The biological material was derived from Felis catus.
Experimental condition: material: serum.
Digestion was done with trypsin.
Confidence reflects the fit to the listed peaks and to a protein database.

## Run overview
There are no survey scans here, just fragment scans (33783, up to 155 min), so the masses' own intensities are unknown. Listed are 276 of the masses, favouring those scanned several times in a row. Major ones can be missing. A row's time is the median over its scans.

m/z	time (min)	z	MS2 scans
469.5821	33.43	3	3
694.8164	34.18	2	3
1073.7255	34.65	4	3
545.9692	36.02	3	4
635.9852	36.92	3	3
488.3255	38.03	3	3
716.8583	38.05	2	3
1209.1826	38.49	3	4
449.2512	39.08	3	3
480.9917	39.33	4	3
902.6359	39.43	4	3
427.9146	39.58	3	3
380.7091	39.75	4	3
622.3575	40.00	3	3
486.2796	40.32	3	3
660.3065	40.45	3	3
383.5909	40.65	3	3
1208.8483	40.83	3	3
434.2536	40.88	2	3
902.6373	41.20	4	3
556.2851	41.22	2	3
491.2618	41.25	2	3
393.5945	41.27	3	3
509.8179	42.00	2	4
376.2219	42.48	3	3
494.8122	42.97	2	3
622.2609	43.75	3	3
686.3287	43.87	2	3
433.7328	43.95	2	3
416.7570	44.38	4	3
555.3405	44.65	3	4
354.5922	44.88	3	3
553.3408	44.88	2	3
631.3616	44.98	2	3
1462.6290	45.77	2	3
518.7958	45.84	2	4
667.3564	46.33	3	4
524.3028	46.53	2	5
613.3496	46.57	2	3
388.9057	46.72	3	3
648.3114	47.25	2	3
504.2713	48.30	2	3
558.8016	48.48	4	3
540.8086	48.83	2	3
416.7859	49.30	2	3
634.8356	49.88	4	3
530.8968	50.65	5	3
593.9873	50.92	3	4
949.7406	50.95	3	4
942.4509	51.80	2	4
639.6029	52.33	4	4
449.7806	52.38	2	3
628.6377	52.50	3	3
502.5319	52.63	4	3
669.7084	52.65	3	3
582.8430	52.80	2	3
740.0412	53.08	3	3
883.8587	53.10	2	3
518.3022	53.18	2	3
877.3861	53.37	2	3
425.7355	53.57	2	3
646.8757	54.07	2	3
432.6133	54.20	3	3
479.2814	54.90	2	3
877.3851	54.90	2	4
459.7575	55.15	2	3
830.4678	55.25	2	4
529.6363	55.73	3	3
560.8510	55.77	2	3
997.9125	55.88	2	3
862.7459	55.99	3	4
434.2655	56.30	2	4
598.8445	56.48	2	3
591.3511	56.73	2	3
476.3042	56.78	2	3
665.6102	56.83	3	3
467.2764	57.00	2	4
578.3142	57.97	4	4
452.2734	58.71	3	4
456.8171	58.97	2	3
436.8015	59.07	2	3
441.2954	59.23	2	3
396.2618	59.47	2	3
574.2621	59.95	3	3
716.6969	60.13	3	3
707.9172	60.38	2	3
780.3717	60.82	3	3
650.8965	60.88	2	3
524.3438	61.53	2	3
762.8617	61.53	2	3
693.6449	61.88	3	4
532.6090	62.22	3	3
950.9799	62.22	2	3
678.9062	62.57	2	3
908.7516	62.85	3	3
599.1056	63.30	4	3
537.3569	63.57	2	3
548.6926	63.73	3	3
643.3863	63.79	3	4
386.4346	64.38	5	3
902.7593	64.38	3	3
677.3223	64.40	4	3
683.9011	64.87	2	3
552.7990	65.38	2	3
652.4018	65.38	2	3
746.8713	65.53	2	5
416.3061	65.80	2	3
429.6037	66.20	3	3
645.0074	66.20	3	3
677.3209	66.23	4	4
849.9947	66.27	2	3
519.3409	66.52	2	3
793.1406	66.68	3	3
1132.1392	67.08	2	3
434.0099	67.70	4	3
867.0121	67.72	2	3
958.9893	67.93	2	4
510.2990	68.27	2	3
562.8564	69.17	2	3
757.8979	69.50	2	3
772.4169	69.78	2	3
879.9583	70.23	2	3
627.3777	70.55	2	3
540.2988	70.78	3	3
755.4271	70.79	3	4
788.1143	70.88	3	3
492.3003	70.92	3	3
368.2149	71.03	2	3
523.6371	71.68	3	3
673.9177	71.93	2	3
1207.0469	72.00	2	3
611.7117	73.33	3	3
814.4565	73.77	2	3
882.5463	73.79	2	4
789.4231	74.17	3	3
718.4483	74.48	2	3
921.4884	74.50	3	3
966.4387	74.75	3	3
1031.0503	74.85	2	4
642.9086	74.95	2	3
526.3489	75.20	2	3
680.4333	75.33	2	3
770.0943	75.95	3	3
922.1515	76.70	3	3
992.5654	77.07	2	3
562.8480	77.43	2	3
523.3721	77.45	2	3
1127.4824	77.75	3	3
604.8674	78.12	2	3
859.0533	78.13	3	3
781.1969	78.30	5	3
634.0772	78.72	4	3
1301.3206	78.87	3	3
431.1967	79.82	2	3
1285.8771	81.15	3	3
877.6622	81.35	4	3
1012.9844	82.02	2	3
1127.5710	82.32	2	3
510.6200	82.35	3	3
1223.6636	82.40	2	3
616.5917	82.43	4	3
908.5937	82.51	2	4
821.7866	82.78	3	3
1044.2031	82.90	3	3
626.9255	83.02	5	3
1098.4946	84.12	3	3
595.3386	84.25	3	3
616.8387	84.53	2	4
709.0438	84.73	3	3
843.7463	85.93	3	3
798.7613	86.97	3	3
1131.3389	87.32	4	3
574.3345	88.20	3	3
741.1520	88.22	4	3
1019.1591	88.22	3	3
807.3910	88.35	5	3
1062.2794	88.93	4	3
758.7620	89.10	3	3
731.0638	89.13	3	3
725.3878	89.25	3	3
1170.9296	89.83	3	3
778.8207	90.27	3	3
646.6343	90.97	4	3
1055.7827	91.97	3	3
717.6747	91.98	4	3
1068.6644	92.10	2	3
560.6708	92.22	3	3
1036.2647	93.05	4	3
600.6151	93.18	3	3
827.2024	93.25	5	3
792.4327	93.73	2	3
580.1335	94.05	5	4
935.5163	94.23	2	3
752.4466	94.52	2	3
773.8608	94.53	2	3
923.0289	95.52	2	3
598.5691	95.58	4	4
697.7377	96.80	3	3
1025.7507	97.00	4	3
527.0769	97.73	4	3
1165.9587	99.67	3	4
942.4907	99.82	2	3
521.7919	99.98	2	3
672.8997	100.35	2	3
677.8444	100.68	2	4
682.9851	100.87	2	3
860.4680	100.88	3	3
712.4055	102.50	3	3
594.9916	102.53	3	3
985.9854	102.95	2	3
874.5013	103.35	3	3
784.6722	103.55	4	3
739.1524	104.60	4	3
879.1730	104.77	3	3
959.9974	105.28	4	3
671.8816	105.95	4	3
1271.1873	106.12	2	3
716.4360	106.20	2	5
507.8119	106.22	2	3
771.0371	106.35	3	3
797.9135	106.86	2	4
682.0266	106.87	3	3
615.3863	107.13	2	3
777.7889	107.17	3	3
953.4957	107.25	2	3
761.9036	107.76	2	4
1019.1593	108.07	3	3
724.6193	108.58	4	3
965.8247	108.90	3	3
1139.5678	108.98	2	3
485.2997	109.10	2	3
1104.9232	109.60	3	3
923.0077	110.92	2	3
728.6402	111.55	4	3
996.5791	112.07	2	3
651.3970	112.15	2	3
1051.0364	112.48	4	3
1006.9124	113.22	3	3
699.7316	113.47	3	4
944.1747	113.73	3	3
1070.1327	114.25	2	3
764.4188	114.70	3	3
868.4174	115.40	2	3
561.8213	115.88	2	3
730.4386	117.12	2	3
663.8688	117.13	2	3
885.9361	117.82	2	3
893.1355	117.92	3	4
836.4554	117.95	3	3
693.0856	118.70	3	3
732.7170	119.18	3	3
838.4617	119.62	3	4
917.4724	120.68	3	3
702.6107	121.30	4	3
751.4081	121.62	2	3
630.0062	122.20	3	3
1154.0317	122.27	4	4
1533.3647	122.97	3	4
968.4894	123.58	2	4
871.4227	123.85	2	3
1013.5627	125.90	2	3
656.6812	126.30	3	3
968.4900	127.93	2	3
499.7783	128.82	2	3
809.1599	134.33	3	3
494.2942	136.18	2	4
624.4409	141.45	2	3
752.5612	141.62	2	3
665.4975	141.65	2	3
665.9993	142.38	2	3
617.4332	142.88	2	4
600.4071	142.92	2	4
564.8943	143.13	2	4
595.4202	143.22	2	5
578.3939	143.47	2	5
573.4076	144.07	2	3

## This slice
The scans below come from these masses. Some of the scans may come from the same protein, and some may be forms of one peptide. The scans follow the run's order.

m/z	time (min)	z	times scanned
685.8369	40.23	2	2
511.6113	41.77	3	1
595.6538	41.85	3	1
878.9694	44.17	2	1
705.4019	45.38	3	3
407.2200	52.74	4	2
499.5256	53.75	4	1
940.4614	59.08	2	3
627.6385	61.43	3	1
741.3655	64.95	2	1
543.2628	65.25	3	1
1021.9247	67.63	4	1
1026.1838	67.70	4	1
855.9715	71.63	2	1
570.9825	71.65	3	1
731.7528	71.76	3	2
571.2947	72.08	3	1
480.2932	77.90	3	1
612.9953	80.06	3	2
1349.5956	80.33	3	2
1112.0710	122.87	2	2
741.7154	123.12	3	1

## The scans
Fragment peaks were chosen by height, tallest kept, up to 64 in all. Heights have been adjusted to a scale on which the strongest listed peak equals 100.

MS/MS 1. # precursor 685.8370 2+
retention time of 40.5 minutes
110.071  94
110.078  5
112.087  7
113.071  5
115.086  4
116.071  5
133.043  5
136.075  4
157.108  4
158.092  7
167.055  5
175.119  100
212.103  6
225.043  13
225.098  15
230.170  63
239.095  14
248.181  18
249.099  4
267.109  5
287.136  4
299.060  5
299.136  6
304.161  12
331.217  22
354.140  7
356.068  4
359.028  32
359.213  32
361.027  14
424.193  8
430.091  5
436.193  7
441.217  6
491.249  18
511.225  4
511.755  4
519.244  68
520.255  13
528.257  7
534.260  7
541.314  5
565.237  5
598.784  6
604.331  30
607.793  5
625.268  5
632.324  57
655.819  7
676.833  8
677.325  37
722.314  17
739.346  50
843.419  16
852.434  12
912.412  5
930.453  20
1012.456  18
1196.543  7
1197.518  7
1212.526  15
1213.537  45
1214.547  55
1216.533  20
Rank 1: (tmt)-EC(cam)IPNSHER, 0.99
Peaks accounted for: 175.119: y1, 304.161: y2, 441.217: y3, 528.257: y4, 739.346: y6, 852.434: y7, 1012.456: y8, 359.213: b1, 519.244: b2, 632.324: b3, 843.419: b5, 930.453: b6, 534.260: b7²⁺, 1196.543: b8, 598.784: b8²⁺, 157.108: y1-H2O, 158.092: y1-NH3, 287.136: y2-NH3, 424.193: y3-NH3, 511.225: y4-NH3, 625.268: y5-NH3, 722.314: y6-NH3, 331.217: a1, 491.249: a2, 604.331: a3, 676.833: p-H2O²⁺, 677.325: p-NH3²⁺, 212.103: int PN, 225.098: int SH, 249.099: int HE-H2O, 267.109: int HE, 299.136: int PNS, 354.140: int SHE, 436.193: int PNSH, 565.237: int PNSHE, 110.071: imm. H, 112.087: imm. R-NH3, 133.043: imm. C(cam), 230.170: intact tag

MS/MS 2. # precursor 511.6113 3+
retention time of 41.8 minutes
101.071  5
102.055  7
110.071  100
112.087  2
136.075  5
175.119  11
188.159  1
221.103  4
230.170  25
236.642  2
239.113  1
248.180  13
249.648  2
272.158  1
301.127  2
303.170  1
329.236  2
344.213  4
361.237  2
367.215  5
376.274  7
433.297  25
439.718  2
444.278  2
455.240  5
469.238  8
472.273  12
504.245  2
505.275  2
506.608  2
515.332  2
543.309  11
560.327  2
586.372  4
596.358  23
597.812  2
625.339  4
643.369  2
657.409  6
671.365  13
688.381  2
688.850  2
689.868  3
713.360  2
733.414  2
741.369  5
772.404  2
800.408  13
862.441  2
Rank 1: (tmt)-NQAQEHYGK(tmt), 0.99
Peaks accounted for: 376.274: y1, 433.297: y2, 596.358: y3, 733.414: y4, 367.215: y4²⁺, 344.213: b1, 472.273: b2, 543.309: b3, 671.365: b4, 800.408: b5, 469.238: b6²⁺, 455.240: b2-NH3, 444.278: a2, 643.369: a4, 301.127: int HY, 101.071: imm. Q, 102.055: imm. E, 110.071: imm. H, 136.075: imm. Y, 230.170: intact tag

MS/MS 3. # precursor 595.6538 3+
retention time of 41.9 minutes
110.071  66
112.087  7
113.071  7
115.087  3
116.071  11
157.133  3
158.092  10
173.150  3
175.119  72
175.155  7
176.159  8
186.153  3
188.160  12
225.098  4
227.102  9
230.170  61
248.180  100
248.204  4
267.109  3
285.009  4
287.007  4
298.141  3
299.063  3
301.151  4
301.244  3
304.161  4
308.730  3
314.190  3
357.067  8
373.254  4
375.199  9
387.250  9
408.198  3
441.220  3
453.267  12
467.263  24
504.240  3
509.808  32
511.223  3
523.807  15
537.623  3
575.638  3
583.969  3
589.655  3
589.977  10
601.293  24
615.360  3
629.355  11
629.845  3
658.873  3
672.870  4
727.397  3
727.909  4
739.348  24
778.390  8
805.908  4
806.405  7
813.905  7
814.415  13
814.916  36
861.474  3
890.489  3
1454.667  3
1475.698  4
Against scan 1, this peptide measures about 414.28 Da heavier. Shared peaks include that scan's y1, y2, y3 and y6.
Rank 1: (tmt)-GK(tmt)EC(cam)IPNSHER, 0.99
Peaks accounted for: 175.119: y1, 304.161: y2, 441.220: y3, 739.348: y6, 387.250: b3²⁺, 467.263: b4²⁺, 523.807: b5²⁺, 629.355: b7²⁺, 672.870: b8²⁺, 158.092: y1-NH3, 511.223: y4-NH3, 589.655: p-H2O³⁺, 589.977: p-NH3³⁺, 110.071: imm. H, 112.087: imm. R-NH3, 230.170: intact tag

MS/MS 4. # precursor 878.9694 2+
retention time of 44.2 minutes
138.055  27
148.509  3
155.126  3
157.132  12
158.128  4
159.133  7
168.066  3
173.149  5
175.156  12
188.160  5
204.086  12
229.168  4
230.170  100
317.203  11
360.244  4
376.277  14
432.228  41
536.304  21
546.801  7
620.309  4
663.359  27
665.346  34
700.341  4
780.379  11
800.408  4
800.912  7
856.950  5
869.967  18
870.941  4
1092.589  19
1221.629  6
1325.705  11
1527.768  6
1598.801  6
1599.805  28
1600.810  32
Rank 1: (tmt)-SDTSK(tmt)DEC(cam)K(tmt), 0.99
Peaks accounted for: 376.277: y1, 536.304: y2, 665.346: y3, 780.379: y4, 1325.705: y7, 663.359: y7²⁺, 317.203: b1, 432.228: b2, 620.309: b4, 1092.589: b6, 546.801: b6²⁺, 1221.629: b7, 869.967: p-H2O²⁺, 230.170: intact tag

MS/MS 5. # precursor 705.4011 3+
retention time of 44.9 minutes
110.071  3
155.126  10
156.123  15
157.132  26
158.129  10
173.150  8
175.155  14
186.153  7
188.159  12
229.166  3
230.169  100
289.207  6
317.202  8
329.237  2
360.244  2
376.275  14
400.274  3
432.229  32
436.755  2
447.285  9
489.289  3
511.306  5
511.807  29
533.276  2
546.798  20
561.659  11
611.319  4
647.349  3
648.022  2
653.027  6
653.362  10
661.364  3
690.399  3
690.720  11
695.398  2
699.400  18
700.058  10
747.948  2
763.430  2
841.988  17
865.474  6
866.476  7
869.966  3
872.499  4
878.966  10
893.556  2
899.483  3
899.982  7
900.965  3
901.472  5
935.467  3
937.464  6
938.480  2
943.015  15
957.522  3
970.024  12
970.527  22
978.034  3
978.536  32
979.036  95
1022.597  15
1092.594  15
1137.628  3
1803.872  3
Relative to scan 4, this peptide measures about 357.26 Da heavier. The peaks in common include scan 4's b1, b2, b6, b6²⁺ and y1. Moved by the same mass, divided by the ion's charge: scan 4's y2 to 893.556 (y3 here), y3 to 1022.597 (y4 here), y4 to 1137.628 (y5 here), y7²⁺ to 841.988 (y8²⁺ here).
Rank 1: (tmt)-SDTSK(tmt)DEC(cam)K(tmt)K(tmt), 0.99
Peaks accounted for: 376.275: y1, 893.556: y3, 447.285: y3²⁺, 1022.597: y4, 511.807: y4²⁺, 1137.628: y5, 747.948: y6²⁺, 841.988: y8²⁺, 561.659: y8³⁺, 317.202: b1, 432.229: b2, 533.276: b3, 489.289: b5²⁺, 1092.594: b6, 546.798: b6²⁺, 611.319: b7²⁺, 869.966: b9²⁺, 289.207: a1, 699.400: p-H2O³⁺, 230.169: intact tag

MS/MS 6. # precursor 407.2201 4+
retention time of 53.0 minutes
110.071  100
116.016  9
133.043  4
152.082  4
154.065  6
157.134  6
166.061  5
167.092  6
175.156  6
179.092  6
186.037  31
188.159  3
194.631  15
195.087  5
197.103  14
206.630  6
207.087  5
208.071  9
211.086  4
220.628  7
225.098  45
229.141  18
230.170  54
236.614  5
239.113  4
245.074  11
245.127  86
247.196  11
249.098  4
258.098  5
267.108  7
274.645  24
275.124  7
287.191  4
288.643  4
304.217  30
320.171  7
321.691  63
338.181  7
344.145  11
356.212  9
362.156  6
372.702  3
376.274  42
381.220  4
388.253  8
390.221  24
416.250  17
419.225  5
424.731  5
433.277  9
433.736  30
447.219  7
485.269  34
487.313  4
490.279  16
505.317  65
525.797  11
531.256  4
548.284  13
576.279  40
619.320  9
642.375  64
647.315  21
Rank 1: (tmt)-WC(cam)AISHHEK(tmt), 0.99
Peaks accounted for: 376.274: y1, 505.317: y2, 642.375: y3, 321.691: y3²⁺, 390.221: y4²⁺, 433.736: y5²⁺, 490.279: y6²⁺, 525.797: y7²⁺, 416.250: b1, 576.279: b2, 647.315: b3, 424.731: y5-H2O²⁺, 388.253: a1, 548.284: a2, 619.320: a3, 197.103: int SH-CO, 207.087: int SH-H2O, 225.098: int SH, 239.113: int HE-CO, 249.098: int HE-H2O, 267.108: int HE, 275.124: int HH, 320.171: int ISH-H2O, 338.181: int ISH, 344.145: int SHH-H2O, 362.156: int SHH, 110.071: imm. H, 133.043: imm. C(cam), 230.170: intact tag

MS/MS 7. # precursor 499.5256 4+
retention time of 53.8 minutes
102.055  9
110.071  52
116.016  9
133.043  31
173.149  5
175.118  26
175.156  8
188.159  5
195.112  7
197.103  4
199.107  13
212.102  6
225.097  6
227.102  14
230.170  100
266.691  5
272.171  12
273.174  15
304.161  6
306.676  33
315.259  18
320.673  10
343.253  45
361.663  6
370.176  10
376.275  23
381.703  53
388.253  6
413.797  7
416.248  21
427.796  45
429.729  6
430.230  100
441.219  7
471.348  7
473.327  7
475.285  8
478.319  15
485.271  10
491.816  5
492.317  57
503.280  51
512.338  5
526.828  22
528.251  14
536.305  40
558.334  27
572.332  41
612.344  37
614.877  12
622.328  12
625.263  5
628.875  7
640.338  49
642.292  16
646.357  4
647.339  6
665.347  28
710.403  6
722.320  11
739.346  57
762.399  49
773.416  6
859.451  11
Compared with scan 3, the neutral mass is about 210.13 Da heavier. Shared peaks include that scan's y1, y2, y3 and y6. Shifted by that mass, divided by the ion's charge: scan 3's b3²⁺ to 492.317 (b5²⁺ here), b4²⁺ to 572.332 (b6²⁺ here), b5²⁺ to 628.875 (b7²⁺ here).
Rank 1: (tmt)-IPGK(tmt)EC(cam)IPNSHER, 0.99
Peaks accounted for: 175.118: y1, 304.161: y2, 441.219: y3, 528.251: y4, 642.292: y5, 739.346: y6, 370.176: y6²⁺, 343.253: b1, 427.796: b4²⁺, 492.317: b5²⁺, 572.332: b6²⁺, 628.875: b7²⁺, 625.263: y5-NH3, 722.320: y6-NH3, 361.663: y6-NH3²⁺, 315.259: a1, 512.338: int PGK(tmt), 647.339: int K(tmt)EC(cam), 102.055: imm. E, 110.071: imm. H, 133.043: imm. C(cam), 230.170: intact tag
Likely co-fragmented peptide: (tmt)-WSHPPEC(cam)K(tmt), 3+, precursor 500.27. Ions: 376.275: y1, 503.280: b2, 536.305: y2, 640.338: b3, 665.347: y3, 762.399: y4, 859.451: y5

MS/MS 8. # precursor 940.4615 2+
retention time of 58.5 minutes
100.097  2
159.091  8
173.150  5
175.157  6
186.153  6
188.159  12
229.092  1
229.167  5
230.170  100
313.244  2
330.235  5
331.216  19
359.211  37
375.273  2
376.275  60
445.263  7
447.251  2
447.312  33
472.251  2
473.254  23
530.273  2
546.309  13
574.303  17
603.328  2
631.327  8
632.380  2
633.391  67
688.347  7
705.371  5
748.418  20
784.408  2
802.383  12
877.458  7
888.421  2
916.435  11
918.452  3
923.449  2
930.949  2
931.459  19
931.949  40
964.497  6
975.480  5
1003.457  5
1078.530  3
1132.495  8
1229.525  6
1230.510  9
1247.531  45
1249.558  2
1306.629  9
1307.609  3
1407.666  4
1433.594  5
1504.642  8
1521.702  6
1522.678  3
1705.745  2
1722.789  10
Rank 1: (tmt)-ENTGGNNSEDWAK(tmt), 0.99
Peaks accounted for: 376.275: y1, 447.312: y2, 633.391: y3, 748.418: y4, 877.458: y5, 964.497: y6, 1078.530: y7, 1306.629: y10, 1407.666: y11, 1521.702: y12, 359.211: b1, 473.254: b2, 574.303: b3, 631.327: b4, 688.347: b5, 802.383: b6, 916.435: b7, 1003.457: b8, 1132.495: b9, 1247.531: b10, 1433.594: b11, 1504.642: b12, 1229.525: b10-H2O, 1230.510: b10-NH3, 331.216: a1, 445.263: a2, 546.309: a3, 603.328: a4, 931.459: p-H2O²⁺, 931.949: p-NH3²⁺, 229.092: int NN, 159.091: imm. W, 230.170: intact tag

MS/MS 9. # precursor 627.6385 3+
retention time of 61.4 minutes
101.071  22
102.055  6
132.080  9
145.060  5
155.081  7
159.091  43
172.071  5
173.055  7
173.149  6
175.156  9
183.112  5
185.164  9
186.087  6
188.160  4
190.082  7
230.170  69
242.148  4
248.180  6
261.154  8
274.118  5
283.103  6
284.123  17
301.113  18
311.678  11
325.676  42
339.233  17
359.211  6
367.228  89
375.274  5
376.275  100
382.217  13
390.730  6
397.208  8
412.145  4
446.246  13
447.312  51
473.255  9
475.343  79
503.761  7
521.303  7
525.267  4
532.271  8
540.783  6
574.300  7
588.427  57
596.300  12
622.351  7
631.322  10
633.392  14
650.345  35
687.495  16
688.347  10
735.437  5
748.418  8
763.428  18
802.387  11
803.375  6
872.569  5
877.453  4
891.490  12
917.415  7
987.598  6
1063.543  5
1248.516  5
Against scan 8, this peptide measures about 0.99 Da heavier. Shared peaks include scan 8's b4, b5, b6, y1, y2, y3, y4 and y5. Moved by the same mass: that scan's b7 to 917.415, b10 to 1248.516.
Rank 1: (tmt)-ENTGGNN(deam)SEDWAK(tmt), 0.60; alternatively (tmt)-ENTGGN(deam)NSEDWAK(tmt), 0.40
These differ only in where the modification sits.
Peaks accounted for, taking the likeliest candidate: 376.275: y1, 447.312: y2, 633.392: y3, 748.418: y4, 877.453: y5, 359.211: b1, 473.255: b2, 574.300: b3, 631.322: b4, 688.347: b5, 802.387: b6, 917.415: b7, 1248.516: b10, 102.055: imm. E, 159.091: imm. W, 230.170: intact tag

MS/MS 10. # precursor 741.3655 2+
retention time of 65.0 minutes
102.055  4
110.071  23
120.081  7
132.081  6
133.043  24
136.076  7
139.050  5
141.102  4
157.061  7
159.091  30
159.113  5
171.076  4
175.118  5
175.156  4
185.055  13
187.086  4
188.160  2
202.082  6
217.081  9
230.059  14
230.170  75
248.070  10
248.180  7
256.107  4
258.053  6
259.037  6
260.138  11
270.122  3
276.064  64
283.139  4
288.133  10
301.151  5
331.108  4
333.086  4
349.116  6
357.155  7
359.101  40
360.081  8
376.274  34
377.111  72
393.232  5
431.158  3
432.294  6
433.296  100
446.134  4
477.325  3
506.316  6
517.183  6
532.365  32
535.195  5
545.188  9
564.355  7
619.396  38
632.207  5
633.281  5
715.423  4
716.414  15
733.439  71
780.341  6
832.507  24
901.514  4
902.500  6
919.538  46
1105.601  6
Rank 1: C(cam)DTWSVNSVGK(tmt), 0.99
Peaks accounted for: 376.274: y1, 433.296: y2, 532.365: y3, 619.396: y4, 733.439: y5, 832.507: y6, 919.538: y7, 276.064: b2, 377.111: b3, 715.423: y5-H2O, 716.414: y5-NH3, 258.053: b2-H2O, 359.101: b3-H2O, 632.207: b5-H2O, 133.043: a1, 248.070: a2, 349.116: a3, 202.082: int NS, 217.081: int DT, 260.138: int TW-CO, 270.122: int TW-H2O, 283.139: int SVN-H2O, 288.133: int TW, 301.151: int SVN, 159.091: imm. W, 230.170: intact tag

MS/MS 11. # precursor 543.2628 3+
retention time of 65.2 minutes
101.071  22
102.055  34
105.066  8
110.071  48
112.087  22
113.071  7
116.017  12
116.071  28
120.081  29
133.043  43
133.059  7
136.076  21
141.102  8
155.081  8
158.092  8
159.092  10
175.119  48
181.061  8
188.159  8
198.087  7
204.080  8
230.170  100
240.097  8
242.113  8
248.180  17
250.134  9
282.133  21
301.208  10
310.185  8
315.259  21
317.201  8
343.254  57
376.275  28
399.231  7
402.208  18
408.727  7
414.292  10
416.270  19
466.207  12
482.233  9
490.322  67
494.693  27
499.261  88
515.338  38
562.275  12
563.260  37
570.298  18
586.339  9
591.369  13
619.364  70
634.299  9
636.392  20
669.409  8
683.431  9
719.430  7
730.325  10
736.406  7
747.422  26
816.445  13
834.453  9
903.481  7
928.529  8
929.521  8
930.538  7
Rank 1: (tmt)-IFEQSC(cam)APGSM(ox)R, 0.98
Peaks accounted for: 175.119: y1, 466.207: y4, 563.260: y5, 282.133: y5²⁺, 634.299: y6, 343.254: b1, 490.322: b2, 619.364: b3, 747.422: b4, 834.453: b5, 158.092: y1-NH3, 402.208: y4-CH4SO, 499.261: y5-CH4SO, 250.134: y5-CH4SO²⁺, 570.298: y6-CH4SO, 730.325: y7-CH4SO, 816.445: b5-H2O, 315.259: a1, 591.369: a3, 719.430: a4, 242.113: int PGS, 101.071: imm. Q, 102.055: imm. E, 112.087: imm. R-NH3, 120.081: imm. F, 133.043: imm. C(cam), 230.170: intact tag

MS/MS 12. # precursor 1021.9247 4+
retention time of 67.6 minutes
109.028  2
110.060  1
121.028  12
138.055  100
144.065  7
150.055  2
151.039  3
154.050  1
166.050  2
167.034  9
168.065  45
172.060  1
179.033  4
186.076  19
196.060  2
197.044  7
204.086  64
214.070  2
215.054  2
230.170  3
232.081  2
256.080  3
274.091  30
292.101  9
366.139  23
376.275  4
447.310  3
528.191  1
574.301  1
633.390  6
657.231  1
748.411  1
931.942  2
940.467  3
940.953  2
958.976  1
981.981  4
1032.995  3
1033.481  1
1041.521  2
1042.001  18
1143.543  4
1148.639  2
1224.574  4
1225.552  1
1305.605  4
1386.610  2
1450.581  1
Rank 1: (tmt)-ENTGGN(HexNAc4Hex5NeuAc2)NSEDWAK(tmt), 0.90
Peaks accounted for: 376.275: y1, 447.310: y2, 633.390: y3, 748.411: y4, 574.301: b3, 138.055: HexNAc fragment oxonium, 144.065: HexNAc fragment oxonium, 168.065: HexNAc-2H2O oxonium, 186.076: HexNAc-H2O oxonium, 204.086: HexNAc oxonium, 274.091: NeuAc-H2O oxonium, 292.101: NeuAc oxonium, 366.139: HexHexNAc oxonium, 528.191: Hex2HexNAc oxonium, 657.231: HexHexNAcNeuAc oxonium, 940.467: Y0²⁺, 1042.001: Y1²⁺, 1143.543: Y2²⁺, 1224.574: Y3²⁺, 1305.605: Y4²⁺, 1386.610: Y5²⁺, 230.170: intact tag

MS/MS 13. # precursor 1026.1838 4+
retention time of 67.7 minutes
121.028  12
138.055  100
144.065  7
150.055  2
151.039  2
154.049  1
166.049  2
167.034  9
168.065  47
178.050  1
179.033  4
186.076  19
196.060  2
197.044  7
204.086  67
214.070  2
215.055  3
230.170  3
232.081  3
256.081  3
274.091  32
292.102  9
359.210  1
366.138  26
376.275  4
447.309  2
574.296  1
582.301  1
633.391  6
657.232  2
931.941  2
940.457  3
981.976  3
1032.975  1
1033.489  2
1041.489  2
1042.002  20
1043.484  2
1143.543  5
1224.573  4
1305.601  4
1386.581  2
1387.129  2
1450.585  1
Rank 1: (tmt)-ENTGGNNSEDWAK(tmt) carrying about 2222 Da of N-glycan of unsettled composition, 0.90
Peaks accounted for: 376.275: y1, 447.309: y2, 633.391: y3, 359.210: b1, 574.296: b3, 138.055: HexNAc fragment oxonium, 144.065: HexNAc fragment oxonium, 168.065: HexNAc-2H2O oxonium, 186.076: HexNAc-H2O oxonium, 204.086: HexNAc oxonium, 274.091: NeuAc-H2O oxonium, 292.102: NeuAc oxonium, 366.138: HexHexNAc oxonium, 657.232: HexHexNAcNeuAc oxonium, 940.457: Y0²⁺, 1042.002: Y1²⁺, 1143.543: Y2²⁺, 1224.573: Y3²⁺, 1305.601: Y4²⁺, 230.170: intact tag

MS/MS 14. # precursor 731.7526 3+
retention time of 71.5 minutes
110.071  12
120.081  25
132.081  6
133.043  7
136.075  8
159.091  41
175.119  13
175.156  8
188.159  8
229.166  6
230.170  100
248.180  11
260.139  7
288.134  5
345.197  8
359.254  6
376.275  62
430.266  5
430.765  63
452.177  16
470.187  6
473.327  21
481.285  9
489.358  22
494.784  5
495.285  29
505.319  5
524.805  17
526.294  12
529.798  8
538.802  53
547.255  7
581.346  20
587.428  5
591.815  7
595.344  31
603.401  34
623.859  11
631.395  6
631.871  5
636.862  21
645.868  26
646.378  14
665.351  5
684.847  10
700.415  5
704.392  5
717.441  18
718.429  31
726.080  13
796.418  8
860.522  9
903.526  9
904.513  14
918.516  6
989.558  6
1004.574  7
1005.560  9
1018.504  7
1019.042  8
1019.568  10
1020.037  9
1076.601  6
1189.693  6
Rank 1: (tmt)-K(tmt)SADESLTWNNLK(tmt), 0.99
Peaks accounted for: 376.275: y1, 489.358: y2, 603.401: y3, 717.441: y4, 903.526: y5, 1004.574: y6, 587.428: b1, 860.522: b4, 430.765: b4²⁺, 989.558: b5, 495.285: b5²⁺, 1076.601: b6, 538.802: b6²⁺, 1189.693: b7, 595.344: b7²⁺, 645.868: b8²⁺, 700.415: y4-NH3, 529.798: b6-H2O²⁺, 636.862: b8-H2O²⁺, 726.080: p-NH3³⁺, 260.139: int TW-CO, 288.134: int TW, 159.091: imm. W, 230.170: intact tag

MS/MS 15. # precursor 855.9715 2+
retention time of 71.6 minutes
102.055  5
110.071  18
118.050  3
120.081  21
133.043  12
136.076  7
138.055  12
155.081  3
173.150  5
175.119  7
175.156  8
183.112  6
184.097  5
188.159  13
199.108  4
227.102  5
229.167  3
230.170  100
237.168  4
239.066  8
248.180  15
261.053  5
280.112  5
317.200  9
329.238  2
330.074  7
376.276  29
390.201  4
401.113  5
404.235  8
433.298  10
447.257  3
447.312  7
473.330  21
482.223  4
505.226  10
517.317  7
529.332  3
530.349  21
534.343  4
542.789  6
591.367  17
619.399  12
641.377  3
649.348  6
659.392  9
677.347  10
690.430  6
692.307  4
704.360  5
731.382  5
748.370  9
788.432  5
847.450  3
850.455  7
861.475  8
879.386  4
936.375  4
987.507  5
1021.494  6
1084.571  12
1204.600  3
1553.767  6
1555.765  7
Rank 1: (tmt)-SSLC(cam)ALC(cam)VGSAK(tmt), 0.90
Peaks accounted for: 376.276: y1, 447.312: y2, 534.343: y3, 591.367: y4, 690.430: y5, 850.455: y6, 317.200: b1, 404.235: b2, 517.317: b3, 677.347: b4, 861.475: b6, 1021.494: b7, 649.348: a4, 847.450: p-NH3²⁺, 133.043: imm. C(cam), 230.170: intact tag

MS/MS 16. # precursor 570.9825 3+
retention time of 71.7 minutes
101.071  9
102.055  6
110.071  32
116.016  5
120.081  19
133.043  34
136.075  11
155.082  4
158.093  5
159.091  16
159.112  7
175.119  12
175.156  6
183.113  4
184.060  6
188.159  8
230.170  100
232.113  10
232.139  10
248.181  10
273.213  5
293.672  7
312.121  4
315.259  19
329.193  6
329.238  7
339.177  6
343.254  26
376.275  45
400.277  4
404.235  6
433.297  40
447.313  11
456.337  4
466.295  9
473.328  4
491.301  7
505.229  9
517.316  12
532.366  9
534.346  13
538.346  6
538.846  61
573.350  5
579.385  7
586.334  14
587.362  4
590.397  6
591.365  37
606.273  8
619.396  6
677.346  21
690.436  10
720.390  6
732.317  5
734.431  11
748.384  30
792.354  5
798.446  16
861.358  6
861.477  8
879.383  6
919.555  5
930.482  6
The same neutral mass as scan 15, at another charge and at about the same time. Shared peaks include that scan's b3, b4, b6, y1, y2, y3, y4 and y5.
Rank 1: (tmt)-SSLC(cam)ALC(cam)VGSAK(tmt), 0.99
Peaks accounted for: 376.275: y1, 447.313: y2, 534.346: y3, 591.365: y4, 690.436: y5, 404.235: b2, 517.316: b3, 677.346: b4, 748.384: b5, 861.477: b6, 573.350: y4-H2O, 720.390: a5, 133.043: imm. C(cam), 230.170: intact tag

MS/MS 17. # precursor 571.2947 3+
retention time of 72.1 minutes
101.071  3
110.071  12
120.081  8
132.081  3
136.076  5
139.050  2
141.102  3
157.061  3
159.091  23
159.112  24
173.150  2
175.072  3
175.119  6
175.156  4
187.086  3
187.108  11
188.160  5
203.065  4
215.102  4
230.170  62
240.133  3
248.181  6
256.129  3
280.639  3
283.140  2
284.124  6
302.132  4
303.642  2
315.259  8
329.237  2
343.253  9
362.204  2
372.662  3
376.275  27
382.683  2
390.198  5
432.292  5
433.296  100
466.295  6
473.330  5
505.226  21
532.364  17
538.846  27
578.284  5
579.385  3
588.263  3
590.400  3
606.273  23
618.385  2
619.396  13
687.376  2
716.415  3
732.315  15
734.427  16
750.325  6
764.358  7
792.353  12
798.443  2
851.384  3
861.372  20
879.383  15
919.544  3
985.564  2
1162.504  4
Against scan 10, this peptide measures about 230.15 Da heavier. Recurring here: that scan's y1, y2, y3 and y4.
Rank 1: (tmt)-C(cam)DTWSVN(deam)SVGK(tmt), 0.99
Peaks accounted for: 376.275: y1, 433.296: y2, 532.364: y3, 619.396: y4, 734.427: y5, 390.198: b1, 505.226: b2, 606.273: b3, 792.353: b4, 879.383: b5, 716.415: y5-H2O, 588.263: b3-H2O, 861.372: b5-H2O, 1162.504: b8-H2O, 362.204: a1, 578.284: a3, 764.358: a4, 851.384: a5, 159.112: int SV-CO, 175.072: int N(deam)S-CO, 187.108: int SV, 203.065: int N(deam)S, 215.102: int VN(deam), 284.124: int SVN(deam)-H2O, 302.132: int SVN(deam), 159.091: imm. W, 230.170: intact tag

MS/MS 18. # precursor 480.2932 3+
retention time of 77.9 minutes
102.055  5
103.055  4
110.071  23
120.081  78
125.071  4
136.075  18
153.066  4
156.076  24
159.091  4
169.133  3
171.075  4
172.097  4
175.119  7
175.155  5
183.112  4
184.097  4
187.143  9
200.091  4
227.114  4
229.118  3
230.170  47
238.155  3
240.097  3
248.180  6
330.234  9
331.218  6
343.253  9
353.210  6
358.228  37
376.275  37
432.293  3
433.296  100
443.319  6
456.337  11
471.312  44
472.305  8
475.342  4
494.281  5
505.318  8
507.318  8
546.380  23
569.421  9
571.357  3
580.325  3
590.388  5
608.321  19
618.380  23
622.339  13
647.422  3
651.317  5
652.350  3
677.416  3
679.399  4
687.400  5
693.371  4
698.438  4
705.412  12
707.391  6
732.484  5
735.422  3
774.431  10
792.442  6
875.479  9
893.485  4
Rank 1: (tmt)-QLFSSTLGK(tmt), 0.99
Peaks accounted for: 376.275: y1, 433.296: y2, 546.380: y3, 647.422: y4, 358.228: b1, 471.312: b2, 618.380: b3, 705.412: b4, 792.442: b5, 893.485: b6, 687.400: b4-H2O, 774.431: b5-H2O, 875.479: b6-H2O, 330.234: a1, 443.319: a2, 590.388: a3, 677.416: a4, 120.081: imm. F, 230.170: intact tag

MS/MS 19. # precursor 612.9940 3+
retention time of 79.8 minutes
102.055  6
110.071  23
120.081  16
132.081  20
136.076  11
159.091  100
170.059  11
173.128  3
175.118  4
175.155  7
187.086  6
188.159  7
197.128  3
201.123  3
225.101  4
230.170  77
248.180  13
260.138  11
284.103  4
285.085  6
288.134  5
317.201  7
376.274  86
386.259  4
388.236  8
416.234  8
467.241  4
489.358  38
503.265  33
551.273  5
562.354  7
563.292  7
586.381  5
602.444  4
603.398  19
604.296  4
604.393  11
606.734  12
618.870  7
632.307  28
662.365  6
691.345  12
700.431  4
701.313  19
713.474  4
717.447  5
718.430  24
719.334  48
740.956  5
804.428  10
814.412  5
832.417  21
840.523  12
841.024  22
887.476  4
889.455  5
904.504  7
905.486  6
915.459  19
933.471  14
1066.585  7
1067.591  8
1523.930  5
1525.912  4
Against scan 14, the neutral mass is about 356.28 Da lighter. The peaks in common include scan 14's y1, y2 and y3.
Rank 1: (tmt)-SADESLTWN(deam)NLK(tmt), 0.75; alternatively (tmt)-SADESLTWNN(deam)LK(tmt), 0.25
These differ only in where the modification sits.
Peaks accounted for, taking the likeliest candidate: 376.274: y1, 489.358: y2, 603.398: y3, 718.430: y4, 904.504: y5, 317.201: b1, 388.236: b2, 503.265: b3, 632.307: b4, 719.334: b5, 832.417: b6, 933.471: b7, 586.381: y3-NH3, 887.476: y5-NH3, 814.412: b6-H2O, 915.459: b7-H2O, 691.345: a5, 804.428: a6, 173.128: int SL-CO, 201.123: int SL, 260.138: int TW-CO, 288.134: int TW, 102.055: imm. E, 159.091: imm. W, 230.170: intact tag

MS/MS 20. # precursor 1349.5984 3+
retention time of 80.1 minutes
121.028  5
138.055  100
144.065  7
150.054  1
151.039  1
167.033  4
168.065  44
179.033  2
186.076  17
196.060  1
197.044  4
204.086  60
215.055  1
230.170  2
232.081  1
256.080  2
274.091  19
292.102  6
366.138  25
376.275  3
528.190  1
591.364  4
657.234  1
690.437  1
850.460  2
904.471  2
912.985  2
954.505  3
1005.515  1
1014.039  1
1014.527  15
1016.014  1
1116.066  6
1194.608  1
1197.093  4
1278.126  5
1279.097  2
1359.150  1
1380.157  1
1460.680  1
Rank 1: (tmt)-NSSLC(cam)ALC(cam)VGSAK(tmt), glycosylated (about 2222 Da of glycan, composition uncertain), 0.90
Peaks accounted for: 376.275: y1, 591.364: y4, 690.437: y5, 850.460: y6, 1194.608: y9, 138.055: HexNAc fragment oxonium, 144.065: HexNAc fragment oxonium, 168.065: HexNAc-2H2O oxonium, 186.076: HexNAc-H2O oxonium, 204.086: HexNAc oxonium, 274.091: NeuAc-H2O oxonium, 292.102: NeuAc oxonium, 366.138: HexHexNAc oxonium, 528.190: Hex2HexNAc oxonium, 657.234: HexHexNAcNeuAc oxonium, 912.985: Y0²⁺, 1014.527: Y1²⁺, 1116.066: Y2²⁺, 1197.093: Y3²⁺, 1278.126: Y4²⁺, 1359.150: Y5²⁺, 230.170: intact tag

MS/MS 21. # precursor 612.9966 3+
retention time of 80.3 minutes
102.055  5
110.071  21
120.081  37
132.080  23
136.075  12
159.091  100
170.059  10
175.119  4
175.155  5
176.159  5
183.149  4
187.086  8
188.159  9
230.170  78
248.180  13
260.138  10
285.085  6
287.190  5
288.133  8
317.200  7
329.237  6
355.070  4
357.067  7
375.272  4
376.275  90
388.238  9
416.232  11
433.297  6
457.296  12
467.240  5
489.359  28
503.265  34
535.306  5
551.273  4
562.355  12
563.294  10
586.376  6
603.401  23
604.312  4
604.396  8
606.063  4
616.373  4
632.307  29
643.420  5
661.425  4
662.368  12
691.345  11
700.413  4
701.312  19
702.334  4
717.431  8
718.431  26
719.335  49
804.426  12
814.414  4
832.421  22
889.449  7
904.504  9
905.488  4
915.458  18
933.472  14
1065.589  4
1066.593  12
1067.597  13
Compared with scan 14, the neutral mass is about 356.27 Da lighter. The peaks in common include scan 14's y1, y2 and y3.
Rank 1: (tmt)-SADESLTWN(deam)NLK(tmt), 0.98
Peaks accounted for: 376.275: y1, 489.359: y2, 603.401: y3, 718.431: y4, 904.504: y5, 317.200: b1, 388.238: b2, 503.265: b3, 632.307: b4, 719.335: b5, 832.421: b6, 933.472: b7, 586.376: y3-NH3, 700.413: y4-H2O, 814.414: b6-H2O, 915.458: b7-H2O, 604.312: a4, 691.345: a5, 804.426: a6, 260.138: int TW-CO, 288.133: int TW, 102.055: imm. E, 159.091: imm. W, 230.170: intact tag

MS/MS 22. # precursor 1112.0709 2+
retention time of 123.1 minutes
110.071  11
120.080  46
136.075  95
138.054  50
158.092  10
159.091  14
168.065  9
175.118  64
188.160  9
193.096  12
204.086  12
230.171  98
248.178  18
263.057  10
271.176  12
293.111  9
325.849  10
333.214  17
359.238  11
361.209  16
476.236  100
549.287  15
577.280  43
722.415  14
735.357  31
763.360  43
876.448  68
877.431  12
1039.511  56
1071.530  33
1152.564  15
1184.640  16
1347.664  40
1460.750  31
Rank 1: (tmt)-MDTWLYLGYEYVTALR, 0.99
Peaks accounted for: 175.118: y1, 359.238: y3, 722.415: y6, 1071.530: y9, 1184.640: y10, 1347.664: y11, 1460.750: y12, 361.209: b1, 476.236: b2, 577.280: b3, 763.360: b4, 876.448: b5, 1039.511: b6, 158.092: y1-NH3, 271.176: y2-NH3, 333.214: a1, 549.287: a3, 293.111: int YE, 136.075: imm. Y, 159.091: imm. W, 230.171: intact tag

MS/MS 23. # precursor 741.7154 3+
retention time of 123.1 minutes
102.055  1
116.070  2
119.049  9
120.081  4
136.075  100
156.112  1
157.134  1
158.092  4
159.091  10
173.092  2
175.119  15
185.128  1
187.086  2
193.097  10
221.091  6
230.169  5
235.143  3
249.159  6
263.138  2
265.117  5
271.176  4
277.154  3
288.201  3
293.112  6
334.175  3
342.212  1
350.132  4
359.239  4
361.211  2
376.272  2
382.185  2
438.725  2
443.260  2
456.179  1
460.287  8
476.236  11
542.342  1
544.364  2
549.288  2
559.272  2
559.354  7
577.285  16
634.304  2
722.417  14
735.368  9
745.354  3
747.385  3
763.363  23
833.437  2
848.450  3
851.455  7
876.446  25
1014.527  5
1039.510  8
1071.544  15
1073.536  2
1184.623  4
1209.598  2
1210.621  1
The same neutral mass as scan 22, at another charge and at about the same time. Recurring here: scan 22's b4, b5, b6, y1, y3, y6, y9 and y10.
Rank 1: (tmt)-MDTWLYLGYEYVTALR, 0.99
Peaks accounted for: 175.119: y1, 288.201: y2, 359.239: y3, 460.287: y4, 559.354: y5, 722.417: y6, 851.455: y7, 1014.527: y8, 1071.544: y9, 1184.623: y10, 361.211: b1, 476.236: b2, 577.285: b3, 763.363: b4, 876.446: b5, 1039.510: b6, 158.092: y1-NH3, 271.176: y2-NH3, 342.212: y3-NH3, 443.260: y4-NH3, 559.272: b3-H2O, 745.354: b4-H2O, 549.288: a3, 735.368: a4, 848.450: a5, 157.134: int AL-CO, 173.092: int TA, 185.128: int AL, 193.097: int GY-CO, 221.091: int GY, 235.143: int YV-CO, 249.159: int LY-CO, 263.138: int YV, 265.117: int YE-CO, 277.154: int LY, 293.112: int YE, 334.175: int YLG, 350.132: int GYE, 456.179: int YEY, 102.055: imm. E, 136.075: imm. Y, 159.091: imm. W, 230.169: intact tag

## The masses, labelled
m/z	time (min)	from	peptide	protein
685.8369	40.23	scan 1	(tmt)-EC(cam)IPNSHER	Serotransferrin (A0ABI7XZV6)
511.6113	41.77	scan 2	(tmt)-NQAQEHYGK(tmt)	Serotransferrin (A0ABI7XZV6)
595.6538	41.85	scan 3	(tmt)-GK(tmt)EC(cam)IPNSHER	Serotransferrin (A0ABI7XZV6)
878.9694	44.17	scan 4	(tmt)-SDTSK(tmt)DEC(cam)K(tmt)	Serotransferrin (A0ABI7XZV6)
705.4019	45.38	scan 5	(tmt)-SDTSK(tmt)DEC(cam)K(tmt)K(tmt)	Serotransferrin (A0ABI7XZV6)
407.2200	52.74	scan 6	(tmt)-WC(cam)AISHHEK(tmt)	Serotransferrin (A0ABI7XZV6)
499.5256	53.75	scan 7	(tmt)-IPGK(tmt)EC(cam)IPNSHER	Serotransferrin (A0ABI7XZV6)
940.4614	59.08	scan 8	(tmt)-ENTGGNNSEDWAK(tmt)	Serotransferrin (A0ABI7XZV6)
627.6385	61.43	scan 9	(tmt)-ENTGGNN(deam)SEDWAK(tmt) (site uncertain)	Serotransferrin (A0ABI7XZV6)
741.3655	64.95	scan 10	C(cam)DTWSVNSVGK(tmt)	Serotransferrin (A0ABI7XZV6)
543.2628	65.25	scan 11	(tmt)-IFEQSC(cam)APGSM(ox)R	Serotransferrin (A0ABI7XZV6)
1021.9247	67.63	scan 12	(tmt)-ENTGGN(HexNAc4Hex5NeuAc2)NSEDWAK(tmt)	Serotransferrin (A0ABI7XZV6)
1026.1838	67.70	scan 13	(tmt)-ENTGGNNSEDWAK(tmt) carrying about 2222 Da of N-glycan of unsettled composition	Serotransferrin (A0ABI7XZV6)
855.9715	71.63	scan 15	(tmt)-SSLC(cam)ALC(cam)VGSAK(tmt)	Serotransferrin (A0ABI7XZV6)
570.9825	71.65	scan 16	(tmt)-SSLC(cam)ALC(cam)VGSAK(tmt)	Serotransferrin (A0ABI7XZV6)
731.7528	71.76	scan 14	(tmt)-K(tmt)SADESLTWNNLK(tmt)	Serotransferrin (A0ABI7XZV6)
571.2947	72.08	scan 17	(tmt)-C(cam)DTWSVN(deam)SVGK(tmt)	Serotransferrin (A0ABI7XZV6)
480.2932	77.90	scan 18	(tmt)-QLFSSTLGK(tmt)	Serotransferrin (A0ABI7XZV6)
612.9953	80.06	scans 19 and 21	(tmt)-SADESLTWN(deam)NLK(tmt)	Serotransferrin (A0ABI7XZV6)
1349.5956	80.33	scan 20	(tmt)-NSSLC(cam)ALC(cam)VGSAK(tmt) plus an N-glycan near 2222 Da; its composition is open	Serotransferrin (A0ABI7XZV6)
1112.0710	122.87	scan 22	(tmt)-MDTWLYLGYEYVTALR	Serotransferrin (A0ABI7XZV6)
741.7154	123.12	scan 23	(tmt)-MDTWLYLGYEYVTALR	Serotransferrin (A0ABI7XZV6)

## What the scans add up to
- Scans 1, 2, 3, 4, 5, 6, 7, 8, 9, 10, 11, 12, 13, 14, 15, 16, 17, 18, 19, 20, 21, 22 and 23: 16 peptides of Serotransferrin (TF, A0ABI7XZV6). These scans cover residues 292-300, 307-315, 333-348, 356-365, 368-376, 379-389, 459-471, 505-542 and 569-581 of its 708 residues.